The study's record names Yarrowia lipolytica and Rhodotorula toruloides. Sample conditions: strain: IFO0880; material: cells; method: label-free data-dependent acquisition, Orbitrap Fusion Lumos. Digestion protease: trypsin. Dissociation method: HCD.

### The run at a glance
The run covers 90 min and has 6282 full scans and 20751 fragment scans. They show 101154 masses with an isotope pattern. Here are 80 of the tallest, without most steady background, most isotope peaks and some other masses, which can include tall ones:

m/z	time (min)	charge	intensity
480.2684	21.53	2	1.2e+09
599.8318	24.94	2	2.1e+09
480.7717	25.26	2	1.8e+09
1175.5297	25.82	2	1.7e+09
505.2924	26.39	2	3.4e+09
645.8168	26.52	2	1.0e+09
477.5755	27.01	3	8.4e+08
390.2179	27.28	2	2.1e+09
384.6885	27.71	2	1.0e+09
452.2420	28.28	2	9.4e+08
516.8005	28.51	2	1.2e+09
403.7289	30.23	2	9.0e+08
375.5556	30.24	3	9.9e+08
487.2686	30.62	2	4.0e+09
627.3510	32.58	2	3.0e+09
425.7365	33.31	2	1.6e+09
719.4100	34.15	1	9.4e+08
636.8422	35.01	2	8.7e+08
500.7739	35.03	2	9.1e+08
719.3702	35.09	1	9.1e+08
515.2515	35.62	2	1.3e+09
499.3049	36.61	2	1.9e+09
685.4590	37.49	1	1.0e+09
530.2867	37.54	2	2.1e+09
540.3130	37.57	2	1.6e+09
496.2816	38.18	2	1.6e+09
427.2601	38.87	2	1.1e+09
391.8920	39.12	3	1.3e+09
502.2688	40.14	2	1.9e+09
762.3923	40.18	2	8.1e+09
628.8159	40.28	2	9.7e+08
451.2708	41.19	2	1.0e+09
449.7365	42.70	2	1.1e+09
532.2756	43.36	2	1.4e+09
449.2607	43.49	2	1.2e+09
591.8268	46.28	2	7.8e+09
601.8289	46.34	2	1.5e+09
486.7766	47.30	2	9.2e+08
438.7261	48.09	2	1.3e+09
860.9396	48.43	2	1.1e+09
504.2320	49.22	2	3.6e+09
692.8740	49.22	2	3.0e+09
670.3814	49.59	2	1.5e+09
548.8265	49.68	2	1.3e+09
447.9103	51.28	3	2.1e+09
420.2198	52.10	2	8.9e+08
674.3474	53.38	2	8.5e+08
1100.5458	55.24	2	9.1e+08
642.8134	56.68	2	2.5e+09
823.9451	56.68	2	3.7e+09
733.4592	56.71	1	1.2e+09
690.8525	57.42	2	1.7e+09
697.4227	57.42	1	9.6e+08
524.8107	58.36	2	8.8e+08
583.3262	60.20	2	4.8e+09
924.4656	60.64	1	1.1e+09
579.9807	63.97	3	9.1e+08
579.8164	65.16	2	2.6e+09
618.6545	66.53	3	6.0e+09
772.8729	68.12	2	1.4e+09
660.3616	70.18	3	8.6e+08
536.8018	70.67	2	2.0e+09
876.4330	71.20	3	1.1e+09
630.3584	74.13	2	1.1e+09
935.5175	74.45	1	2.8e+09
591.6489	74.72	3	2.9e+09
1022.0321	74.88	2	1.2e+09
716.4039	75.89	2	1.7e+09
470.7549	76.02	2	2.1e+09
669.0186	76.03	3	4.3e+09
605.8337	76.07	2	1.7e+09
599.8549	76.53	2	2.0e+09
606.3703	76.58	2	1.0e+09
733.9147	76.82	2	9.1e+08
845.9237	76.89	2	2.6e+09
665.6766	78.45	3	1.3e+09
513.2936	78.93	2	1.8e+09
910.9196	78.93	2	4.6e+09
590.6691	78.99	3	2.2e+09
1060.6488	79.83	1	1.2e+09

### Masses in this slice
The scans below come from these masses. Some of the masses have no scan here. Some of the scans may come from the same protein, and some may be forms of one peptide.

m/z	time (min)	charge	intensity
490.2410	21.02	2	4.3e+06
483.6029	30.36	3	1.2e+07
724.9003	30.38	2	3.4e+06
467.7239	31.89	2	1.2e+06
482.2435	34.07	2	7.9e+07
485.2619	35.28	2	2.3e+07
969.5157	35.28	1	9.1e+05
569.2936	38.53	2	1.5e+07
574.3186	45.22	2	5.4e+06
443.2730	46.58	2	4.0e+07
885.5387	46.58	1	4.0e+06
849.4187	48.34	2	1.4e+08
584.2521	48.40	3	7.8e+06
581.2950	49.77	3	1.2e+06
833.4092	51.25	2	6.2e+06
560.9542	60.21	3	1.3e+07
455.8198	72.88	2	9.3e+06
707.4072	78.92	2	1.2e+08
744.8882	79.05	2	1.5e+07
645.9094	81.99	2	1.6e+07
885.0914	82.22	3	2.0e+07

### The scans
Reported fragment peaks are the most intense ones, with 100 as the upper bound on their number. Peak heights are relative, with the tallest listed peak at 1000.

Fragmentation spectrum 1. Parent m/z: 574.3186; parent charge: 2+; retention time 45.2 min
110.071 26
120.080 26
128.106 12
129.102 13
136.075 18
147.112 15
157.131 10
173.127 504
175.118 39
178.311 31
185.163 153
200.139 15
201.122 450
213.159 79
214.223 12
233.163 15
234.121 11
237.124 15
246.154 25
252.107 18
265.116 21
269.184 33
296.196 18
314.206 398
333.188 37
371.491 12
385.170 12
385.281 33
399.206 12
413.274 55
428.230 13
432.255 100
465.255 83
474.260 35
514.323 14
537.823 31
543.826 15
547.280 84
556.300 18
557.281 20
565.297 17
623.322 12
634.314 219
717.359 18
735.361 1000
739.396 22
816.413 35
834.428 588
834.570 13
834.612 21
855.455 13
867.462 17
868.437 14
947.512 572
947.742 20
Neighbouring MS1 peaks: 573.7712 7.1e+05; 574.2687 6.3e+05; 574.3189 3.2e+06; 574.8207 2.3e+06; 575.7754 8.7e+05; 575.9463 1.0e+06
Best hit: SILVTSDVSAR
Confidence: very high
Source protein: ATP-dependent RNA helicase (FGENESH: predicted gene_10.327, A0A0K3CIY5)
Ions assigned:
a2: 173.127
y1: 175.118
int. LV-CO: 185.163
b2: 201.122
int. LV: 213.159
y2: 246.154
b3-H2O: 296.196
b3: 314.206
y3: 333.188
a4: 385.281
b4: 413.274
y4: 432.255
y9-H2O++: 465.255
y9++: 474.260
b5: 514.323
y5: 547.280
y6: 634.314
y7: 735.361
y8-H2O: 816.413
y8: 834.428
y9: 947.512

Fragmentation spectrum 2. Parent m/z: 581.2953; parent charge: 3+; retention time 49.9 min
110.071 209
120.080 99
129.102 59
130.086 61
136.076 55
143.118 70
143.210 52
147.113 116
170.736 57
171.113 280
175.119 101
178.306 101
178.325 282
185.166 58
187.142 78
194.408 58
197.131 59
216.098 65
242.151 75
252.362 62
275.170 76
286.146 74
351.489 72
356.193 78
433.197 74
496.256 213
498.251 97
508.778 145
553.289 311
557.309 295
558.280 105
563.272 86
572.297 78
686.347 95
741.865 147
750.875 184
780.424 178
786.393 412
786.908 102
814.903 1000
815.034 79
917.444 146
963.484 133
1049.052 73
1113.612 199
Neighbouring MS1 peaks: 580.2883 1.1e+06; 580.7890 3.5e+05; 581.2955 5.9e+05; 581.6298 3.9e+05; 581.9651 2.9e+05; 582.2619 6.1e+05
Best hit: LGAEEEPHVSSAFLQK
Confidence: very high
Source protein: ATP-dependent RNA helicase (FGENESH: predicted gene_10.327, A0A0K3CIY5)
Ions assigned:
immonium H: 110.071
immonium F: 120.080
y1-H2O: 129.102
y1-NH3: 130.086
a2: 143.118
y1: 147.113
b2: 171.113
b3: 242.151
y2: 275.170
y9++: 508.778
y10++: 557.309
y12++: 686.347
y13-H2O++: 741.865
y13++: 750.875
y7: 780.424
y14++: 786.393
y15++: 814.903
y10: 1113.612

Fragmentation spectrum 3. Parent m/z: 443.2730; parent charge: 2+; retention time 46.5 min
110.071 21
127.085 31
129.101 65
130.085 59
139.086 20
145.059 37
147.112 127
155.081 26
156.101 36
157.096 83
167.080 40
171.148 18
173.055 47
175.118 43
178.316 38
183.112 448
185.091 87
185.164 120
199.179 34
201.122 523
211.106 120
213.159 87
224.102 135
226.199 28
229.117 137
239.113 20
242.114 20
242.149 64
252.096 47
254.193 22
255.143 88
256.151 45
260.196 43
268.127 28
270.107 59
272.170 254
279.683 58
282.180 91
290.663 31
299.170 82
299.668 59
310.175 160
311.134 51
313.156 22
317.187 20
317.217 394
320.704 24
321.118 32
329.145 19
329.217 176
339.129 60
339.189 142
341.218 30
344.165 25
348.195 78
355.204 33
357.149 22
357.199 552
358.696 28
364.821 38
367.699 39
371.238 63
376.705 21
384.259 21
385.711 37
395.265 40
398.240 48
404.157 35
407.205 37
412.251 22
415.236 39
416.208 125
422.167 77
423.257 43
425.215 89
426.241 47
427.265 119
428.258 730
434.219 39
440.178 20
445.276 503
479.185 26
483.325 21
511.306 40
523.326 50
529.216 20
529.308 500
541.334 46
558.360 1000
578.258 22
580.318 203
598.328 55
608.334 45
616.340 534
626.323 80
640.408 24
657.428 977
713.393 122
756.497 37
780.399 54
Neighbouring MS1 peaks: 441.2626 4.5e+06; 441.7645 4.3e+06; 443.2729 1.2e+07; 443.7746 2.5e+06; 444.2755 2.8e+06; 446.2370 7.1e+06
Best hit: EVVLQGLK
Confidence: very high
Source protein: ATP-dependent RNA helicase (FGENESH: predicted gene_10.327, A0A0K3CIY5)
Ions assigned:
y1-H2O: 129.101
y1-NH3: 130.085
y1: 147.112
int. VL-CO: 185.164
a2: 201.122
b2-H2O: 211.106
int. VL: 213.159
b2: 229.117
int. LQ: 242.149
y2: 260.196
y5++: 279.683
int. LQG: 299.170
b3-H2O: 310.175
y3: 317.217
y6-NH3++: 320.704
y6++: 329.217
int. VLQ: 341.218
int. VLQG: 398.240
int. LQGL: 412.251
b4-H2O: 423.257
y4-H2O: 427.265
y4: 445.276
y5-NH3: 541.334
y5: 558.360
b6-H2O: 608.334
y6: 657.428
y7: 756.497

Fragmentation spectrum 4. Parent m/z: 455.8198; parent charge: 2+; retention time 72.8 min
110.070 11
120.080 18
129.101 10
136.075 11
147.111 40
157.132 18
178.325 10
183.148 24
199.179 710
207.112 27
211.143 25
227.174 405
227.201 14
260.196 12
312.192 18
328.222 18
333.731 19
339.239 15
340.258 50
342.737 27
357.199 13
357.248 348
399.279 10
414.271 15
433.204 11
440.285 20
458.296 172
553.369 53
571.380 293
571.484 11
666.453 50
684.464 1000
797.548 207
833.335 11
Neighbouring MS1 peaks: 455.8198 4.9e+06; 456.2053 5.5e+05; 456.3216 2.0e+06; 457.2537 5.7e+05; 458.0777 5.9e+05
Best hit: LLILTPLK
Confidence: very high
Source protein: Anp1-domain containing protein (FGENESH: predicted gene_10.108, A0A0K3CLU7)
Ions assigned:
y1-H2O: 129.101
y1: 147.111
int. PL-CO: 183.148
a2: 199.179
int. PL: 211.143
b2: 227.174
y2: 260.196
int. LTP: 312.192
int. ILT: 328.222
y6-H2O++: 333.731
y3-H2O: 339.239
b3: 340.258
y6++: 342.737
y3: 357.248
y7++: 399.279
y4-H2O: 440.285
y4: 458.296
y5-H2O: 553.369
y5: 571.380
y6-H2O: 666.453
y6: 684.464
y7: 797.548

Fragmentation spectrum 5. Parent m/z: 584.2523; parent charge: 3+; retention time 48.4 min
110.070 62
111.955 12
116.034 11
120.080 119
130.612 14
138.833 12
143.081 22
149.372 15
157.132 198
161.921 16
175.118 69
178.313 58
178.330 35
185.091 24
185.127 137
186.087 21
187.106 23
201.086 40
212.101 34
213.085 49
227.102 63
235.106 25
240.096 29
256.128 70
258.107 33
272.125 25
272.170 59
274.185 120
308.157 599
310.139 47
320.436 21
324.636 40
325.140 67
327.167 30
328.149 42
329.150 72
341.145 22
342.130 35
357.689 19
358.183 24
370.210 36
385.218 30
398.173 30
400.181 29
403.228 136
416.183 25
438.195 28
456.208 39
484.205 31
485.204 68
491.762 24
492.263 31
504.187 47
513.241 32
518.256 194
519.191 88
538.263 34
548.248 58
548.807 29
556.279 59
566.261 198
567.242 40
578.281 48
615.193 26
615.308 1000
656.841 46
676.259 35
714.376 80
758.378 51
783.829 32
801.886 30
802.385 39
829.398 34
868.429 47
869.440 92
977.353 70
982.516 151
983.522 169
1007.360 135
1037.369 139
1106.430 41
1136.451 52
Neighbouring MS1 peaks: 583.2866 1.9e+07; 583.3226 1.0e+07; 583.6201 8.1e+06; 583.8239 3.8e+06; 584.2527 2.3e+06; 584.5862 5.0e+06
Best hit: LAANPSVESDVPDEVR, carrying an iron(III) ion in place of three protons (+52.911 Da) at an undetermined site
Confidence: high
Source protein: ATP-dependent RNA helicase (FGENESH: predicted gene_10.327, A0A0K3CIY5)
Ions assigned:
int. AA: 143.081
a2: 157.132
y1: 175.118
int. PS: 185.091
b2: 185.127
int. AN: 186.087
int. SV: 187.106
int. NP: 212.101
int. PD: 213.085
y2: 274.185
y5++: 308.157
int. PDE: 342.130
y6++: 357.689
b4: 370.210
y3-H2O: 385.218
y3: 403.228
y4: 518.256
y5: 615.308
y6: 714.376
y7: 829.398
b10: 1037.369
b11: 1136.451

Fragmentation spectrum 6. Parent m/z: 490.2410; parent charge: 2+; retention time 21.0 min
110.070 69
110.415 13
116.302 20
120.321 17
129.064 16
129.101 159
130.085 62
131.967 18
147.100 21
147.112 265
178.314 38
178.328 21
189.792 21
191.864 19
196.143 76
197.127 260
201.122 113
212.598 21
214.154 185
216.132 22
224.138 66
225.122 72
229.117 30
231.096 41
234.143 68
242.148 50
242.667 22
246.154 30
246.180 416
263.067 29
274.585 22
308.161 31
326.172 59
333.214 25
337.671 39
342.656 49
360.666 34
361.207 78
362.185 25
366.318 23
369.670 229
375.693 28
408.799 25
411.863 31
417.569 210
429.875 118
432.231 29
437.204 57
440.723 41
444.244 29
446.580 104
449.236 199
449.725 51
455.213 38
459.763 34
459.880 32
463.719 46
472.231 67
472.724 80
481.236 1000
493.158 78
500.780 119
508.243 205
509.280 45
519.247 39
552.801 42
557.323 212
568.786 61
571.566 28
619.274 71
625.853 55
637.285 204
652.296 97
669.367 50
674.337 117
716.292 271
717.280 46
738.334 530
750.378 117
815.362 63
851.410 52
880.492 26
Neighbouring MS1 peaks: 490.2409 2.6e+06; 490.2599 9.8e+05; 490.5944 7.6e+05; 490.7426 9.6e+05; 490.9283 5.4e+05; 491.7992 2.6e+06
Best hit: QLTEM[Oxidation]DVK
Confidence: very high
Source protein: Serine/threonine-protein phosphatase (FGENESH: predicted gene_1.603, A0A061AM61)
Ions assigned:
y1-H2O: 129.101
y1-NH3: 130.085
y1: 147.112
a2: 214.154
b2-H2O: 224.138
b2-NH3: 225.122
int. TE: 231.096
b2: 242.148
y2: 246.180
int. M[Oxidation]D: 263.067
b3-NH3: 326.172
y6-CH4SO++: 337.671
y6-H2O++: 360.666
y3: 361.207
y6++: 369.670
y4-CH4SO: 444.244
b4-NH3: 455.213
p-H2O++: 481.236
int. TEM[Oxidation]D: 493.158
y4: 508.243
b5: 619.274
y5: 637.285
y6-CH4SO: 674.337
b6-H2O: 716.292
b6-NH3: 717.280
y6: 738.334
b7-H2O: 815.362
y7: 851.410

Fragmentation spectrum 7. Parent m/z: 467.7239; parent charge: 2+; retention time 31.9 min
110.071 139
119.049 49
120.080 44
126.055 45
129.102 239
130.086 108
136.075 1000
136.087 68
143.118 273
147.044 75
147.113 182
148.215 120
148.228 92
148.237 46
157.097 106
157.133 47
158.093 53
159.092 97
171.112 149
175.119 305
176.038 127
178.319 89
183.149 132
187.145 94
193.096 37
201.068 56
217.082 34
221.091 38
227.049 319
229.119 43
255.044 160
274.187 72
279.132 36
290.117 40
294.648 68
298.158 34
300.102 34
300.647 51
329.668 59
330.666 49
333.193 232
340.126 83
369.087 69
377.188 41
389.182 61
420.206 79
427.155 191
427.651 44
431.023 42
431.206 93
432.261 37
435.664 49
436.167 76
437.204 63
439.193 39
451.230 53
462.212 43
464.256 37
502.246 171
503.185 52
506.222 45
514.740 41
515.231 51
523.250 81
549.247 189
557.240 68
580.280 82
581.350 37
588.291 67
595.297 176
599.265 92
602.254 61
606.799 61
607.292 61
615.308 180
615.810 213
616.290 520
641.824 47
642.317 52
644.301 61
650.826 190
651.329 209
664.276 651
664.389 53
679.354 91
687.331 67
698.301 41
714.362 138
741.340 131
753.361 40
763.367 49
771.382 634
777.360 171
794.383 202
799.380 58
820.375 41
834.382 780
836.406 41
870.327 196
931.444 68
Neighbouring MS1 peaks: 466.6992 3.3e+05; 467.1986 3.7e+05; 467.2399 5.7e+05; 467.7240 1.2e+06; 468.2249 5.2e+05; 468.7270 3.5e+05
Best hit: YGN[Ammonia-loss]ANVWK
Confidence: very low
Other contenders: YGNAN[Ammonia-loss]VWK (very low)
Source protein: Serine/threonine-protein phosphatase (FGENESH: predicted gene_1.603, A0A061AM61), if the peptide is right
Ions assigned (top candidate):
y1-H2O: 129.102
y1-NH3: 130.086
immonium Y: 136.075
y1: 147.113
immonium W: 159.092
a2: 193.096
b2: 221.091
a3: 290.117
b3-H2O: 300.102
y2: 333.193
int. GN[Ammonia-loss]AN: 340.126
y3: 432.261
b5: 503.185
b6: 602.254
y6: 714.362
y7: 771.382

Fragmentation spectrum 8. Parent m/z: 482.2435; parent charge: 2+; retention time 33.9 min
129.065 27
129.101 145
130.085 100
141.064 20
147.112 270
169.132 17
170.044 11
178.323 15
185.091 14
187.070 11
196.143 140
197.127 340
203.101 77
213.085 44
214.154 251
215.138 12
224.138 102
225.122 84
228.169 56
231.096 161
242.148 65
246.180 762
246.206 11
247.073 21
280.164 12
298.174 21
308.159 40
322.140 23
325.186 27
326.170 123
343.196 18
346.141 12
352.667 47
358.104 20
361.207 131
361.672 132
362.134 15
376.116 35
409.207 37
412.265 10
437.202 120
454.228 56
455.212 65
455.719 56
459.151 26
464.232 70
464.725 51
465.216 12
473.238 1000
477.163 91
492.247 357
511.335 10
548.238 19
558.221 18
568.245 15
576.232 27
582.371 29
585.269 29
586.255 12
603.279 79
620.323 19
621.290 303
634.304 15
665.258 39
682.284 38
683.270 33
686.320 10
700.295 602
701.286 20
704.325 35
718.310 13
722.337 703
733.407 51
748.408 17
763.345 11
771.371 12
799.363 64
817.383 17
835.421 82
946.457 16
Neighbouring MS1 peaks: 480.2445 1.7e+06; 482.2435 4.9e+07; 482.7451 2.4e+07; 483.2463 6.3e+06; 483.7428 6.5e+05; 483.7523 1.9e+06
Relative to scan 6, this peptide measures about 16.00 Da lighter. Recurring here: that scan's b2, y1, y2 and y3. Moved by the same mass, divided by the ion's charge: that scan's b5 to 603.279, y4 to 492.247, y5 to 621.290, y6 to 722.337, y6++ to 361.672.
Best hit: QLTEMDVK
Confidence: very high
Source protein: Serine/threonine-protein phosphatase (FGENESH: predicted gene_1.603, A0A061AM61)
Ions assigned:
y1-H2O: 129.101
y1-NH3: 130.085
y1: 147.112
int. LT-H2O: 197.127
int. TE-CO: 203.101
int. TE-H2O: 213.085
a2: 214.154
int. LT: 215.138
b2-H2O: 224.138
b2-NH3: 225.122
y2-H2O: 228.169
int. TE: 231.096
b2: 242.148
y2: 246.180
int. MD: 247.073
b3-H2O: 325.186
b3-NH3: 326.170
b3: 343.196
int. MDV: 346.141
y6-H2O++: 352.667
int. EMD-H2O: 358.104
y3: 361.207
y6++: 361.672
int. TEM: 362.134
int. EMD: 376.116
y7-H2O++: 409.207
b4-H2O: 454.228
b4-NH3: 455.212
p-H2O++: 473.238
int. TEMD: 477.163
y4: 492.247
b5-H2O: 585.269
b5-NH3: 586.255
b5: 603.279
y5: 621.290
b6-H2O: 700.295
y6-H2O: 704.325
b6: 718.310
y6: 722.337
b7-H2O: 799.363
y7: 835.421

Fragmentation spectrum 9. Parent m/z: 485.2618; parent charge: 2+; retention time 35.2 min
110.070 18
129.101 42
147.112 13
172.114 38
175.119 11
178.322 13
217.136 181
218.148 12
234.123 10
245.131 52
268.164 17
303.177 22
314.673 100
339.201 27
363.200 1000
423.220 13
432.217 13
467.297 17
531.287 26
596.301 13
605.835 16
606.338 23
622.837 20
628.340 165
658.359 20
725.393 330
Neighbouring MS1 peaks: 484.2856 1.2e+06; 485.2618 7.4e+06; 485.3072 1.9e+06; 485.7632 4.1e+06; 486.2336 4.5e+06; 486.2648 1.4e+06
Best hit: MLPPVEQR
Confidence: very high
Source protein: ATP-dependent RNA helicase (FGENESH: predicted gene_10.327, A0A0K3CIY5)
Ions assigned:
y1: 175.119
a2: 217.136
b2: 245.131
y2: 303.177
y5++: 314.673
y6++: 363.200
int. PPVE: 423.220
y3: 432.217
y4: 531.287
y5: 628.340
y6: 725.393

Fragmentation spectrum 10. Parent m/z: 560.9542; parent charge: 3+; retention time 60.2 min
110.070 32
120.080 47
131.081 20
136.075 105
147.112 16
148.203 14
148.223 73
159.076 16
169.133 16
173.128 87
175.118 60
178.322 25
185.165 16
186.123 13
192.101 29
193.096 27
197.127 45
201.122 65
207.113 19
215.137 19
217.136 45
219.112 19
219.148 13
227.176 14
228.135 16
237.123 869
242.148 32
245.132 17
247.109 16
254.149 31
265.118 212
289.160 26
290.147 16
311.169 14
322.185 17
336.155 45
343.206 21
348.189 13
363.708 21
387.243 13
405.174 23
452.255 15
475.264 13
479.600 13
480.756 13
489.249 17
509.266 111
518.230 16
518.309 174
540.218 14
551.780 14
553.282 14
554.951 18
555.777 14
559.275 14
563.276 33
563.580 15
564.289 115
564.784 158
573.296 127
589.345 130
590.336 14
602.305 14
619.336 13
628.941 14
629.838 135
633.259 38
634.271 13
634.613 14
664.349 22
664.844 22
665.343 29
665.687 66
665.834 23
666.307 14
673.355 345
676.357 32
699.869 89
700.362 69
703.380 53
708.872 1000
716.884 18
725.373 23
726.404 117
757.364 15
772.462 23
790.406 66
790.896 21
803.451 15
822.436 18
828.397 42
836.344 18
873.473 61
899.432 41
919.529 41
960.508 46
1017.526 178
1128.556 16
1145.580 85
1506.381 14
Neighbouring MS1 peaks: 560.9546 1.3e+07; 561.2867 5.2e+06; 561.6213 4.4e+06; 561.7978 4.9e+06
Best hit: TYASIQGSFHAPVFR
Confidence: very high
Source protein: ATP-dependent RNA helicase (FGENESH: predicted gene_10.327, A0A0K3CIY5)
Ions assigned:
immonium H: 110.070
immonium F: 120.080
int. AS-CO: 131.081
immonium Y: 136.075
int. AS: 159.076
int. PV-CO: 169.133
int. SI-CO: 173.128
y1: 175.118
int. PV: 197.127
int. SI: 201.122
a2: 237.123
int. IQ: 242.148
b2-H2O: 247.109
b2: 265.118
y2: 322.185
b3: 336.155
y6++: 363.708
b4-H2O: 405.174
y8++: 480.756
y9++: 509.266
y4: 518.309
p-H2O+++: 554.951
y10-H2O++: 564.289
y10-NH3++: 564.784
y10++: 573.296
y5: 589.345
y11++: 629.838
y12-H2O++: 664.349
y12-NH3++: 664.844
y12-NH3++ M+1: 665.343
y12++: 673.355
y13-H2O++: 699.869
y13-NH3++: 700.362
y13++: 708.872
y6: 726.404
y14++: 790.406
y7: 873.473
y8: 960.508
y9: 1017.526
y10-NH3: 1128.556
y10: 1145.580

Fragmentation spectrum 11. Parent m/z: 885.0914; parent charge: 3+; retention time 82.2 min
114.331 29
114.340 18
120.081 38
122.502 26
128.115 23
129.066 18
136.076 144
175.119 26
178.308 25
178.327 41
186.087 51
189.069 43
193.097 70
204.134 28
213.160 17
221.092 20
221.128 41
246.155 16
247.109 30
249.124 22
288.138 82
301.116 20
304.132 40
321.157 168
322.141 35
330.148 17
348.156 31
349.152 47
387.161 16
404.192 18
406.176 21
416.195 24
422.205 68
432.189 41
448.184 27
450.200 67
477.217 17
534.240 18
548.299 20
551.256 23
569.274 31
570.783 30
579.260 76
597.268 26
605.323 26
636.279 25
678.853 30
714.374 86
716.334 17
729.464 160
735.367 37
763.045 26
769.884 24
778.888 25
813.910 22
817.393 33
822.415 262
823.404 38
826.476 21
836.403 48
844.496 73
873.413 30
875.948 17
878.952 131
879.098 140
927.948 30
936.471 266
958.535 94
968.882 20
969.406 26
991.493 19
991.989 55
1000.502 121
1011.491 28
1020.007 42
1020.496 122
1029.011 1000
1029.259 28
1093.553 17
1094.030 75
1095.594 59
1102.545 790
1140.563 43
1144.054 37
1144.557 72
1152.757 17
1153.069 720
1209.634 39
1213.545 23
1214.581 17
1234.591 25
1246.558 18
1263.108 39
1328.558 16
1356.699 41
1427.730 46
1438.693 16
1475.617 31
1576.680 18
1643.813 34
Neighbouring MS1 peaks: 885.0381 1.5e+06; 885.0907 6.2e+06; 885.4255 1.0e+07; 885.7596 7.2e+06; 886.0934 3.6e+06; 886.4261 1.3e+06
Best hit: GAGYTFGQDISEAFNHNN[Deamidated]GLTLVAR
Confidence: very high
Source protein: Serine/threonine-protein phosphatase (FGENESH: predicted gene_1.603, A0A061AM61)
Ions assigned:
immonium F: 120.081
b2: 129.066
immonium Y: 136.076
y1: 175.119
b3: 186.087
int. GY-CO: 193.097
int. LV: 213.160
int. GY: 221.092
int. TF-CO: 221.128
y2: 246.155
int. TF: 249.124
int. GQD: 301.116
int. GYT-H2O: 304.132
a4: 321.157
int. GYT: 322.141
int. EAF-H2O: 330.148
int. EAF: 348.156
b4: 349.152
a5: 422.205
b5-H2O: 432.189
int. FGQD: 448.184
b5: 450.200
y10++: 548.299
a6: 569.274
b6-H2O: 579.260
b6: 597.268
y11++: 605.323
b7-H2O: 636.279
y12++: 678.853
y13++: 714.374
y7: 729.464
y14-H2O++: 769.884
y14++: 778.888
y15-NH3++: 813.910
y15++: 822.415
y22+++: 823.404
y8-H2O: 826.476
y8: 844.496
y16++: 878.952
p-H2O+++: 879.098
y17-NH3++: 927.948
y17++: 936.471
y9: 958.535
y18-H2O++: 991.493
y18-NH3++: 991.989
y18++: 1000.502
y19-H2O++: 1020.007
y19-NH3++: 1020.496
y19++: 1029.011
y20-H2O++: 1093.553
y20-NH3++: 1094.030
y10: 1095.594
y20++: 1102.545
y21-H2O++: 1144.054
y21-NH3++: 1144.557
y21++: 1153.069
y11: 1209.634
y22++: 1234.591
y23++: 1263.108
y12: 1356.699
y13: 1427.730
y15: 1643.813

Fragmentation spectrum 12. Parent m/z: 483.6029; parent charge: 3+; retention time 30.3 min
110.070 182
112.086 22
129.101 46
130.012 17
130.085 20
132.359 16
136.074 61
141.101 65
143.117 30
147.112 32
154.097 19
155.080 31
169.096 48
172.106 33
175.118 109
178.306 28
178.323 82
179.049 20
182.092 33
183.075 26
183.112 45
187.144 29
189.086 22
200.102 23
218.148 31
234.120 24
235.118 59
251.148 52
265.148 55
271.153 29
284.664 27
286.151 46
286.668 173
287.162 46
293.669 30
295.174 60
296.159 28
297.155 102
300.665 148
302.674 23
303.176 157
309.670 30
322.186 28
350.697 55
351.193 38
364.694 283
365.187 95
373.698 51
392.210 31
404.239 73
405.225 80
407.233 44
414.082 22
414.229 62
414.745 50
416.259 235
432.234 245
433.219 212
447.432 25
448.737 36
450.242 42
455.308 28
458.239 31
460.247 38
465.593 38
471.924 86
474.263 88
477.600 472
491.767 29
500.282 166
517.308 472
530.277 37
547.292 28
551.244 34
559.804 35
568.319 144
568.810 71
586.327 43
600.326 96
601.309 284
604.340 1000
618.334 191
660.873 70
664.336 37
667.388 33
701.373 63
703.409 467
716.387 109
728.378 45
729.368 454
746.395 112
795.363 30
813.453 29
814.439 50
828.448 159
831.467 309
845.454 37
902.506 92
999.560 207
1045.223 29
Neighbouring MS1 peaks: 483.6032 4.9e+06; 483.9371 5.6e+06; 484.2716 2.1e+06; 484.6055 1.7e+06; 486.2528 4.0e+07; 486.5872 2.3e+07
Best hit: QAIHPAQVSTIQR
Confidence: very high
Source protein: Pyruvate/Phosphoenolpyruvate kinase-like domain-containing protein (AAT19DRAFT_9822, A0A2T0A116)
Ions assigned:
immonium H: 110.070
immonium R-NH3: 112.086
int. PA-CO: 141.101
int. PA: 169.096
a2: 172.106
y1: 175.118
b2-H2O: 182.092
b2-NH3: 183.075
int. ST: 189.086
b2: 200.102
int. HP: 235.118
int. IH: 251.148
b5-H2O++: 265.148
y2-NH3: 286.151
y5-H2O++: 293.669
b3-H2O: 295.174
b3-NH3: 296.159
int. PAQ: 297.155
b6-H2O++: 300.665
y5++: 302.674
y2: 303.176
b6++: 309.670
int. AIH: 322.186
b7-H2O++: 364.694
b7-NH3++: 365.187
b7++: 373.698
y7-H2O++: 407.233
b8-H2O++: 414.229
y3: 416.259
b4-H2O: 432.234
b4-NH3: 433.219
b4: 450.242
b9-NH3++: 458.239
p-H2O+++: 477.600
y9-NH3++: 491.767
y9++: 500.282
y4: 517.308
b5-NH3: 530.277
b5: 547.292
y10-H2O++: 559.804
y10++: 568.810
y5-H2O: 586.327
b6-H2O: 600.326
b6-NH3: 601.309
y5: 604.340
b6: 618.334
y12++: 660.873
y6: 703.409
b7-H2O: 728.378
b7-NH3: 729.368
b7: 746.395
y7-H2O: 813.453
y7-NH3: 814.439
b8-NH3: 828.448
y7: 831.467
b8: 845.454
y8: 902.506
y9: 999.560

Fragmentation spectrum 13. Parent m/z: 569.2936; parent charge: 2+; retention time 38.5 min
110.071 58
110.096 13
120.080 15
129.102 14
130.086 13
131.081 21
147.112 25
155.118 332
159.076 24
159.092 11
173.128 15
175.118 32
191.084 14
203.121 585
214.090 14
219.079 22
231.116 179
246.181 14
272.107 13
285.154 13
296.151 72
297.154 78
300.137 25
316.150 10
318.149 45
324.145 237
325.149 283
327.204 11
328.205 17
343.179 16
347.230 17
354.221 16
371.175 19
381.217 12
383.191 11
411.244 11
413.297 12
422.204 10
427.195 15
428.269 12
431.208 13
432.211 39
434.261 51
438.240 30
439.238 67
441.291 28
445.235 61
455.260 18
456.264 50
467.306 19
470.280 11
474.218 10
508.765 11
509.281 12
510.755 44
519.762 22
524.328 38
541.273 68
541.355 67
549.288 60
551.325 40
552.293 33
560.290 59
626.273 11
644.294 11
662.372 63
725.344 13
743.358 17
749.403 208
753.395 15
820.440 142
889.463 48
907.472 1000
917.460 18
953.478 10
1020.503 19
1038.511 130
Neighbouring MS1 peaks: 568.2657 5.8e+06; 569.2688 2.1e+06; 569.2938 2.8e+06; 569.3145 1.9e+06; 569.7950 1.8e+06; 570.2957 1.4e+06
Best hit: VMSASLDSTVK
Confidence: very high
Source protein: Pre-rRNA-processing protein IPI3 (AAT19DRAFT_10718, A0A2S9ZZI1)
Ions assigned:
y1-H2O: 129.102
y1-NH3: 130.086
int. SA-CO: 131.081
y1: 147.112
int. SA: 159.076
int. MS-CO: 191.084
a2: 203.121
int. MS: 219.079
b2: 231.116
y2: 246.181
b3-H2O: 300.137
int. SLD: 316.150
b3: 318.149
y3: 347.230
b4-H2O: 371.175
y4: 434.261
y9-H2O++: 445.235
y10-H2O++: 510.755
y10++: 519.762
y5: 549.288
p-H2O++: 560.290
y6: 662.372
y7: 749.403
y8: 820.440
y9-H2O: 889.463
y9: 907.472
y10-H2O: 1020.503
y10: 1038.511

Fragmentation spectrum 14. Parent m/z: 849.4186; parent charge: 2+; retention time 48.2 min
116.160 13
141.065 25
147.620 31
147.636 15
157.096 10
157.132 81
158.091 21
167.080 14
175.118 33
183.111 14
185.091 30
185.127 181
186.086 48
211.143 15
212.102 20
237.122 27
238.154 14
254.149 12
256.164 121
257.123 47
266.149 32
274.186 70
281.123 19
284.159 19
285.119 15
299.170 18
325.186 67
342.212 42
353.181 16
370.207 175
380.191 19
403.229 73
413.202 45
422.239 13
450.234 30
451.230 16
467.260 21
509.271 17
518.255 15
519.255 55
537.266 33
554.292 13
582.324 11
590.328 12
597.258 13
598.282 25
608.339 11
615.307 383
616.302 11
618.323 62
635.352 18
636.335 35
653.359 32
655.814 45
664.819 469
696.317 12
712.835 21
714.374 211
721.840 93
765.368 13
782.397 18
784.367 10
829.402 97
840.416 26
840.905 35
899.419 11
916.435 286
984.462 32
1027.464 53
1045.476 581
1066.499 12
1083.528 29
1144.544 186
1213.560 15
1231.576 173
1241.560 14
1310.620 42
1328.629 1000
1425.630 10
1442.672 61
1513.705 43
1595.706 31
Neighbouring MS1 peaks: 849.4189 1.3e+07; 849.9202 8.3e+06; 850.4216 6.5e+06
Relative to scan 5, this peptide measures about 52.91 Da lighter. The peaks in common include that scan's b4, y1, y2, y3, y4, y5, y6 and y7. Moved by the same mass: scan 5's b10 to 984.462, b11 to 1083.528.
Best hit: LAANPSVESDVPDEVR
Confidence: very high
Source protein: ATP-dependent RNA helicase (FGENESH: predicted gene_10.327, A0A0K3CIY5)
Ions assigned:
int. PS-CO: 157.096
a2: 157.132
y1-NH3: 158.091
int. PS-H2O: 167.080
y1: 175.118
int. PS: 185.091
b2: 185.127
int. AN: 186.086
int. NP: 212.102
b3-H2O: 238.154
b3: 256.164
int. AAN: 257.123
int. PSV-H2O: 266.149
y2: 274.186
int. PSV: 284.159
a4: 342.212
b4-NH3: 353.181
b4: 370.207
y3: 403.229
int. PSVE: 413.202
b5-NH3: 450.234
b5: 467.260
y4: 518.255
b6-NH3: 537.266
b6: 554.292
y5-NH3: 598.282
y5: 615.307
b7-H2O: 635.352
b7-NH3: 636.335
b7: 653.359
y12-H2O++: 655.814
y12++: 664.819
y13-H2O++: 712.835
y6: 714.374
y13++: 721.840
b8-NH3: 765.368
b8: 782.397
y15-NH3++: 784.367
y7: 829.402
p-H2O++: 840.416
p-NH3++: 840.905
y8: 916.435
b10: 984.462
y9-H2O: 1027.464
y9: 1045.476
b11-NH3: 1066.499
b11: 1083.528
y10: 1144.544
y11-H2O: 1213.560
y11: 1231.576
y12-H2O: 1310.620
y12: 1328.629
y13: 1442.672
y14: 1513.705

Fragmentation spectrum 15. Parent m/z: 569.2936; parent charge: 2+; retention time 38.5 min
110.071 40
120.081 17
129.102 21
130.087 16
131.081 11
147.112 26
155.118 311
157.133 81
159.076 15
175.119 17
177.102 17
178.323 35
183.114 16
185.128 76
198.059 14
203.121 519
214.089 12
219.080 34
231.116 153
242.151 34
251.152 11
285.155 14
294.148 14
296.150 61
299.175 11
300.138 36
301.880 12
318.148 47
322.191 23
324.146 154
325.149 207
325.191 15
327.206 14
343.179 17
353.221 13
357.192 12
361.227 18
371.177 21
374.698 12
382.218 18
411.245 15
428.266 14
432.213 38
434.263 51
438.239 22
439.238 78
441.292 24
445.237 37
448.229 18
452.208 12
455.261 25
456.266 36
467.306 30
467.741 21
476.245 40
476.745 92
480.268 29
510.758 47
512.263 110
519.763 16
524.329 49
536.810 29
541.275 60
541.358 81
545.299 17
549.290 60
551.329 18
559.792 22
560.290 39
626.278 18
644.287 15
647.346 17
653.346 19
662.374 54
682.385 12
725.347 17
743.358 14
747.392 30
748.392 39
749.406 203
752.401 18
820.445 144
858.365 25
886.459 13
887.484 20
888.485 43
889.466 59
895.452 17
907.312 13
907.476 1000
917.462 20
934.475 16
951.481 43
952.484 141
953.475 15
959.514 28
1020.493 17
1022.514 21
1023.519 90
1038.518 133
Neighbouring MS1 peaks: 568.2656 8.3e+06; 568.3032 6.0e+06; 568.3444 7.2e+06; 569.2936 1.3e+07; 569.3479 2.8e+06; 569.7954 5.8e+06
The same precursor as scan 13 and at about the same time. Recurring here: that scan's y4, y5, y6, y7, y8, y9, y10 and y10++.
Best hit: VMSASLDSTVK
Confidence: very high
Source protein: Pre-rRNA-processing protein IPI3 (AAT19DRAFT_10718, A0A2S9ZZI1)
Ions assigned:
y1-H2O: 129.102
y1-NH3: 130.087
int. SA-CO: 131.081
y1: 147.112
int. SA: 159.076
a2: 203.121
int. MS: 219.080
b2: 231.116
b3-H2O: 300.138
b3: 318.148
b4-H2O: 371.177
y4: 434.263
y9-H2O++: 445.237
y10-H2O++: 510.758
y10++: 519.763
y5: 549.290
p-H2O++: 560.290
y6: 662.374
y7: 749.406
y8: 820.445
y9-H2O: 889.466
y9: 907.476
y10: 1038.518

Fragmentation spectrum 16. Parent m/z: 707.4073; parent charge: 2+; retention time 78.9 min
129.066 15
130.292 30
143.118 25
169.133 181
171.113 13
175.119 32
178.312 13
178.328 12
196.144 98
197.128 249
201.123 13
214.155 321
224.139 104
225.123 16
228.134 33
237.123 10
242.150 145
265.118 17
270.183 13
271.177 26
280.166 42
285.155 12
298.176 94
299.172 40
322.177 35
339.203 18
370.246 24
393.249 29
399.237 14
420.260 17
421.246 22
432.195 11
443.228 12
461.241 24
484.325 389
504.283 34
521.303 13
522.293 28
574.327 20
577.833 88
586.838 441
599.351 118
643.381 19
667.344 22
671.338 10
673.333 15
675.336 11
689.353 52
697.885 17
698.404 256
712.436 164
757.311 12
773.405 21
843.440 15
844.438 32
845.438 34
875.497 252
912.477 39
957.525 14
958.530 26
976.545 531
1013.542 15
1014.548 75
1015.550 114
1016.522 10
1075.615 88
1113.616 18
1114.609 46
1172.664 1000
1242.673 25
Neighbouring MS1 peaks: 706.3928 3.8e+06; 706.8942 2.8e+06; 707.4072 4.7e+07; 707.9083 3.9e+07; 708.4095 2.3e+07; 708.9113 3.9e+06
Best hit: QLPVTYLDPVLR
Confidence: very high
Source protein: Putative WD repeat protein (FGENESH: predicted gene_16.119, A0A0K3CRA4)
Ions assigned:
int. PV-CO: 169.133
y1: 175.119
int. PV: 197.128
int. VT: 201.123
a2: 214.155
b2-H2O: 224.139
b2-NH3: 225.123
int. TY-CO: 237.123
b2: 242.150
int. TY: 265.118
y2-NH3: 271.177
int. PVT-H2O: 280.166
int. PVT: 298.176
b3-NH3: 322.177
b3: 339.203
y3-NH3: 370.246
b4-H2O: 420.260
b4-NH3: 421.246
int. PVTY: 461.241
y4: 484.325
b5-H2O: 521.303
b5-NH3: 522.293
int. PVTYL: 574.327
y10-H2O++: 577.833
y10++: 586.838
y5: 599.351
y11++: 643.381
int. PVTYLD: 689.353
p-H2O++: 698.404
y6: 712.436
y7: 875.497
b8-H2O: 912.477
y8-H2O: 958.530
y8: 976.545
y9: 1075.615
y10: 1172.664

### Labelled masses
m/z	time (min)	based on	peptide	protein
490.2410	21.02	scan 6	QLTEM[Oxidation]DVK	Serine/threonine-protein phosphatase (A0A061AM61)
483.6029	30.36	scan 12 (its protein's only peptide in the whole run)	QAIHPAQVSTIQR	Pyruvate/Phosphoenolpyruvate kinase-like domain-containing protein (A0A2T0A116) (rests on one peptide)
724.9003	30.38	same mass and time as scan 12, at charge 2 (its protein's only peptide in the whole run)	QAIHPAQVSTIQR	Pyruvate/Phosphoenolpyruvate kinase-like domain-containing protein (A0A2T0A116) (rests on one peptide)
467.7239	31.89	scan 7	YGN[Ammonia-loss]ANVWK (only a guess)	Serine/threonine-protein phosphatase (A0A061AM61), if the peptide is right
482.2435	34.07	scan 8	QLTEMDVK	Serine/threonine-protein phosphatase (A0A061AM61)
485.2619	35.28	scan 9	MLPPVEQR	ATP-dependent RNA helicase (A0A0K3CIY5)
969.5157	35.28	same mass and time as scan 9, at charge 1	MLPPVEQR	ATP-dependent RNA helicase (A0A0K3CIY5)
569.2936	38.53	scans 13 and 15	VMSASLDSTVK	Pre-rRNA-processing protein IPI3 (A0A2S9ZZI1)
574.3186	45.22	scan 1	SILVTSDVSAR	ATP-dependent RNA helicase (A0A0K3CIY5)
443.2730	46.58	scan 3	EVVLQGLK	ATP-dependent RNA helicase (A0A0K3CIY5)
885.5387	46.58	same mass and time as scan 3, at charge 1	EVVLQGLK	ATP-dependent RNA helicase (A0A0K3CIY5)
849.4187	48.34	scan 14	LAANPSVESDVPDEVR	ATP-dependent RNA helicase (A0A0K3CIY5)
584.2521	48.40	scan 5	LAANPSVESDVPDEVR plus an iron(III) ion in place of three protons (+52.911 Da), site not determined	ATP-dependent RNA helicase (A0A0K3CIY5)
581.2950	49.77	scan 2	LGAEEEPHVSSAFLQK	ATP-dependent RNA helicase (A0A0K3CIY5)
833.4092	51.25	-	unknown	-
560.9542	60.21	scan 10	TYASIQGSFHAPVFR	ATP-dependent RNA helicase (A0A0K3CIY5)
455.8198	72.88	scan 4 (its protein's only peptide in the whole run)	LLILTPLK	Anp1-domain containing protein (A0A0K3CLU7) (rests on one peptide)
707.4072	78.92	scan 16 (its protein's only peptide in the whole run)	QLPVTYLDPVLR	Putative WD repeat protein (A0A0K3CRA4) (rests on one peptide)
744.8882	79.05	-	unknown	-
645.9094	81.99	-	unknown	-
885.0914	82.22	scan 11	GAGYTFGQDISEAFNHNN[Deamidated]GLTLVAR	Serine/threonine-protein phosphatase (A0A061AM61)

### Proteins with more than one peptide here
- Scans 1, 2, 3, 5, 9, 10 and 14: 6 peptides of ATP-dependent RNA helicase (FGENESH: predicted gene_10.327, A0A0K3CIY5). These scans cover residues 83-97, 123-138, 306-313, 457-467, 633-640 and 647-662 of its 756 residues.
- Scans 6, 8 and 11: 2 peptides of Serine/threonine-protein phosphatase (FGENESH: predicted gene_1.603, A0A061AM61). These scans cover residues 19-26 and 212-236 of its 306 residues. Scan 7 may belong here too.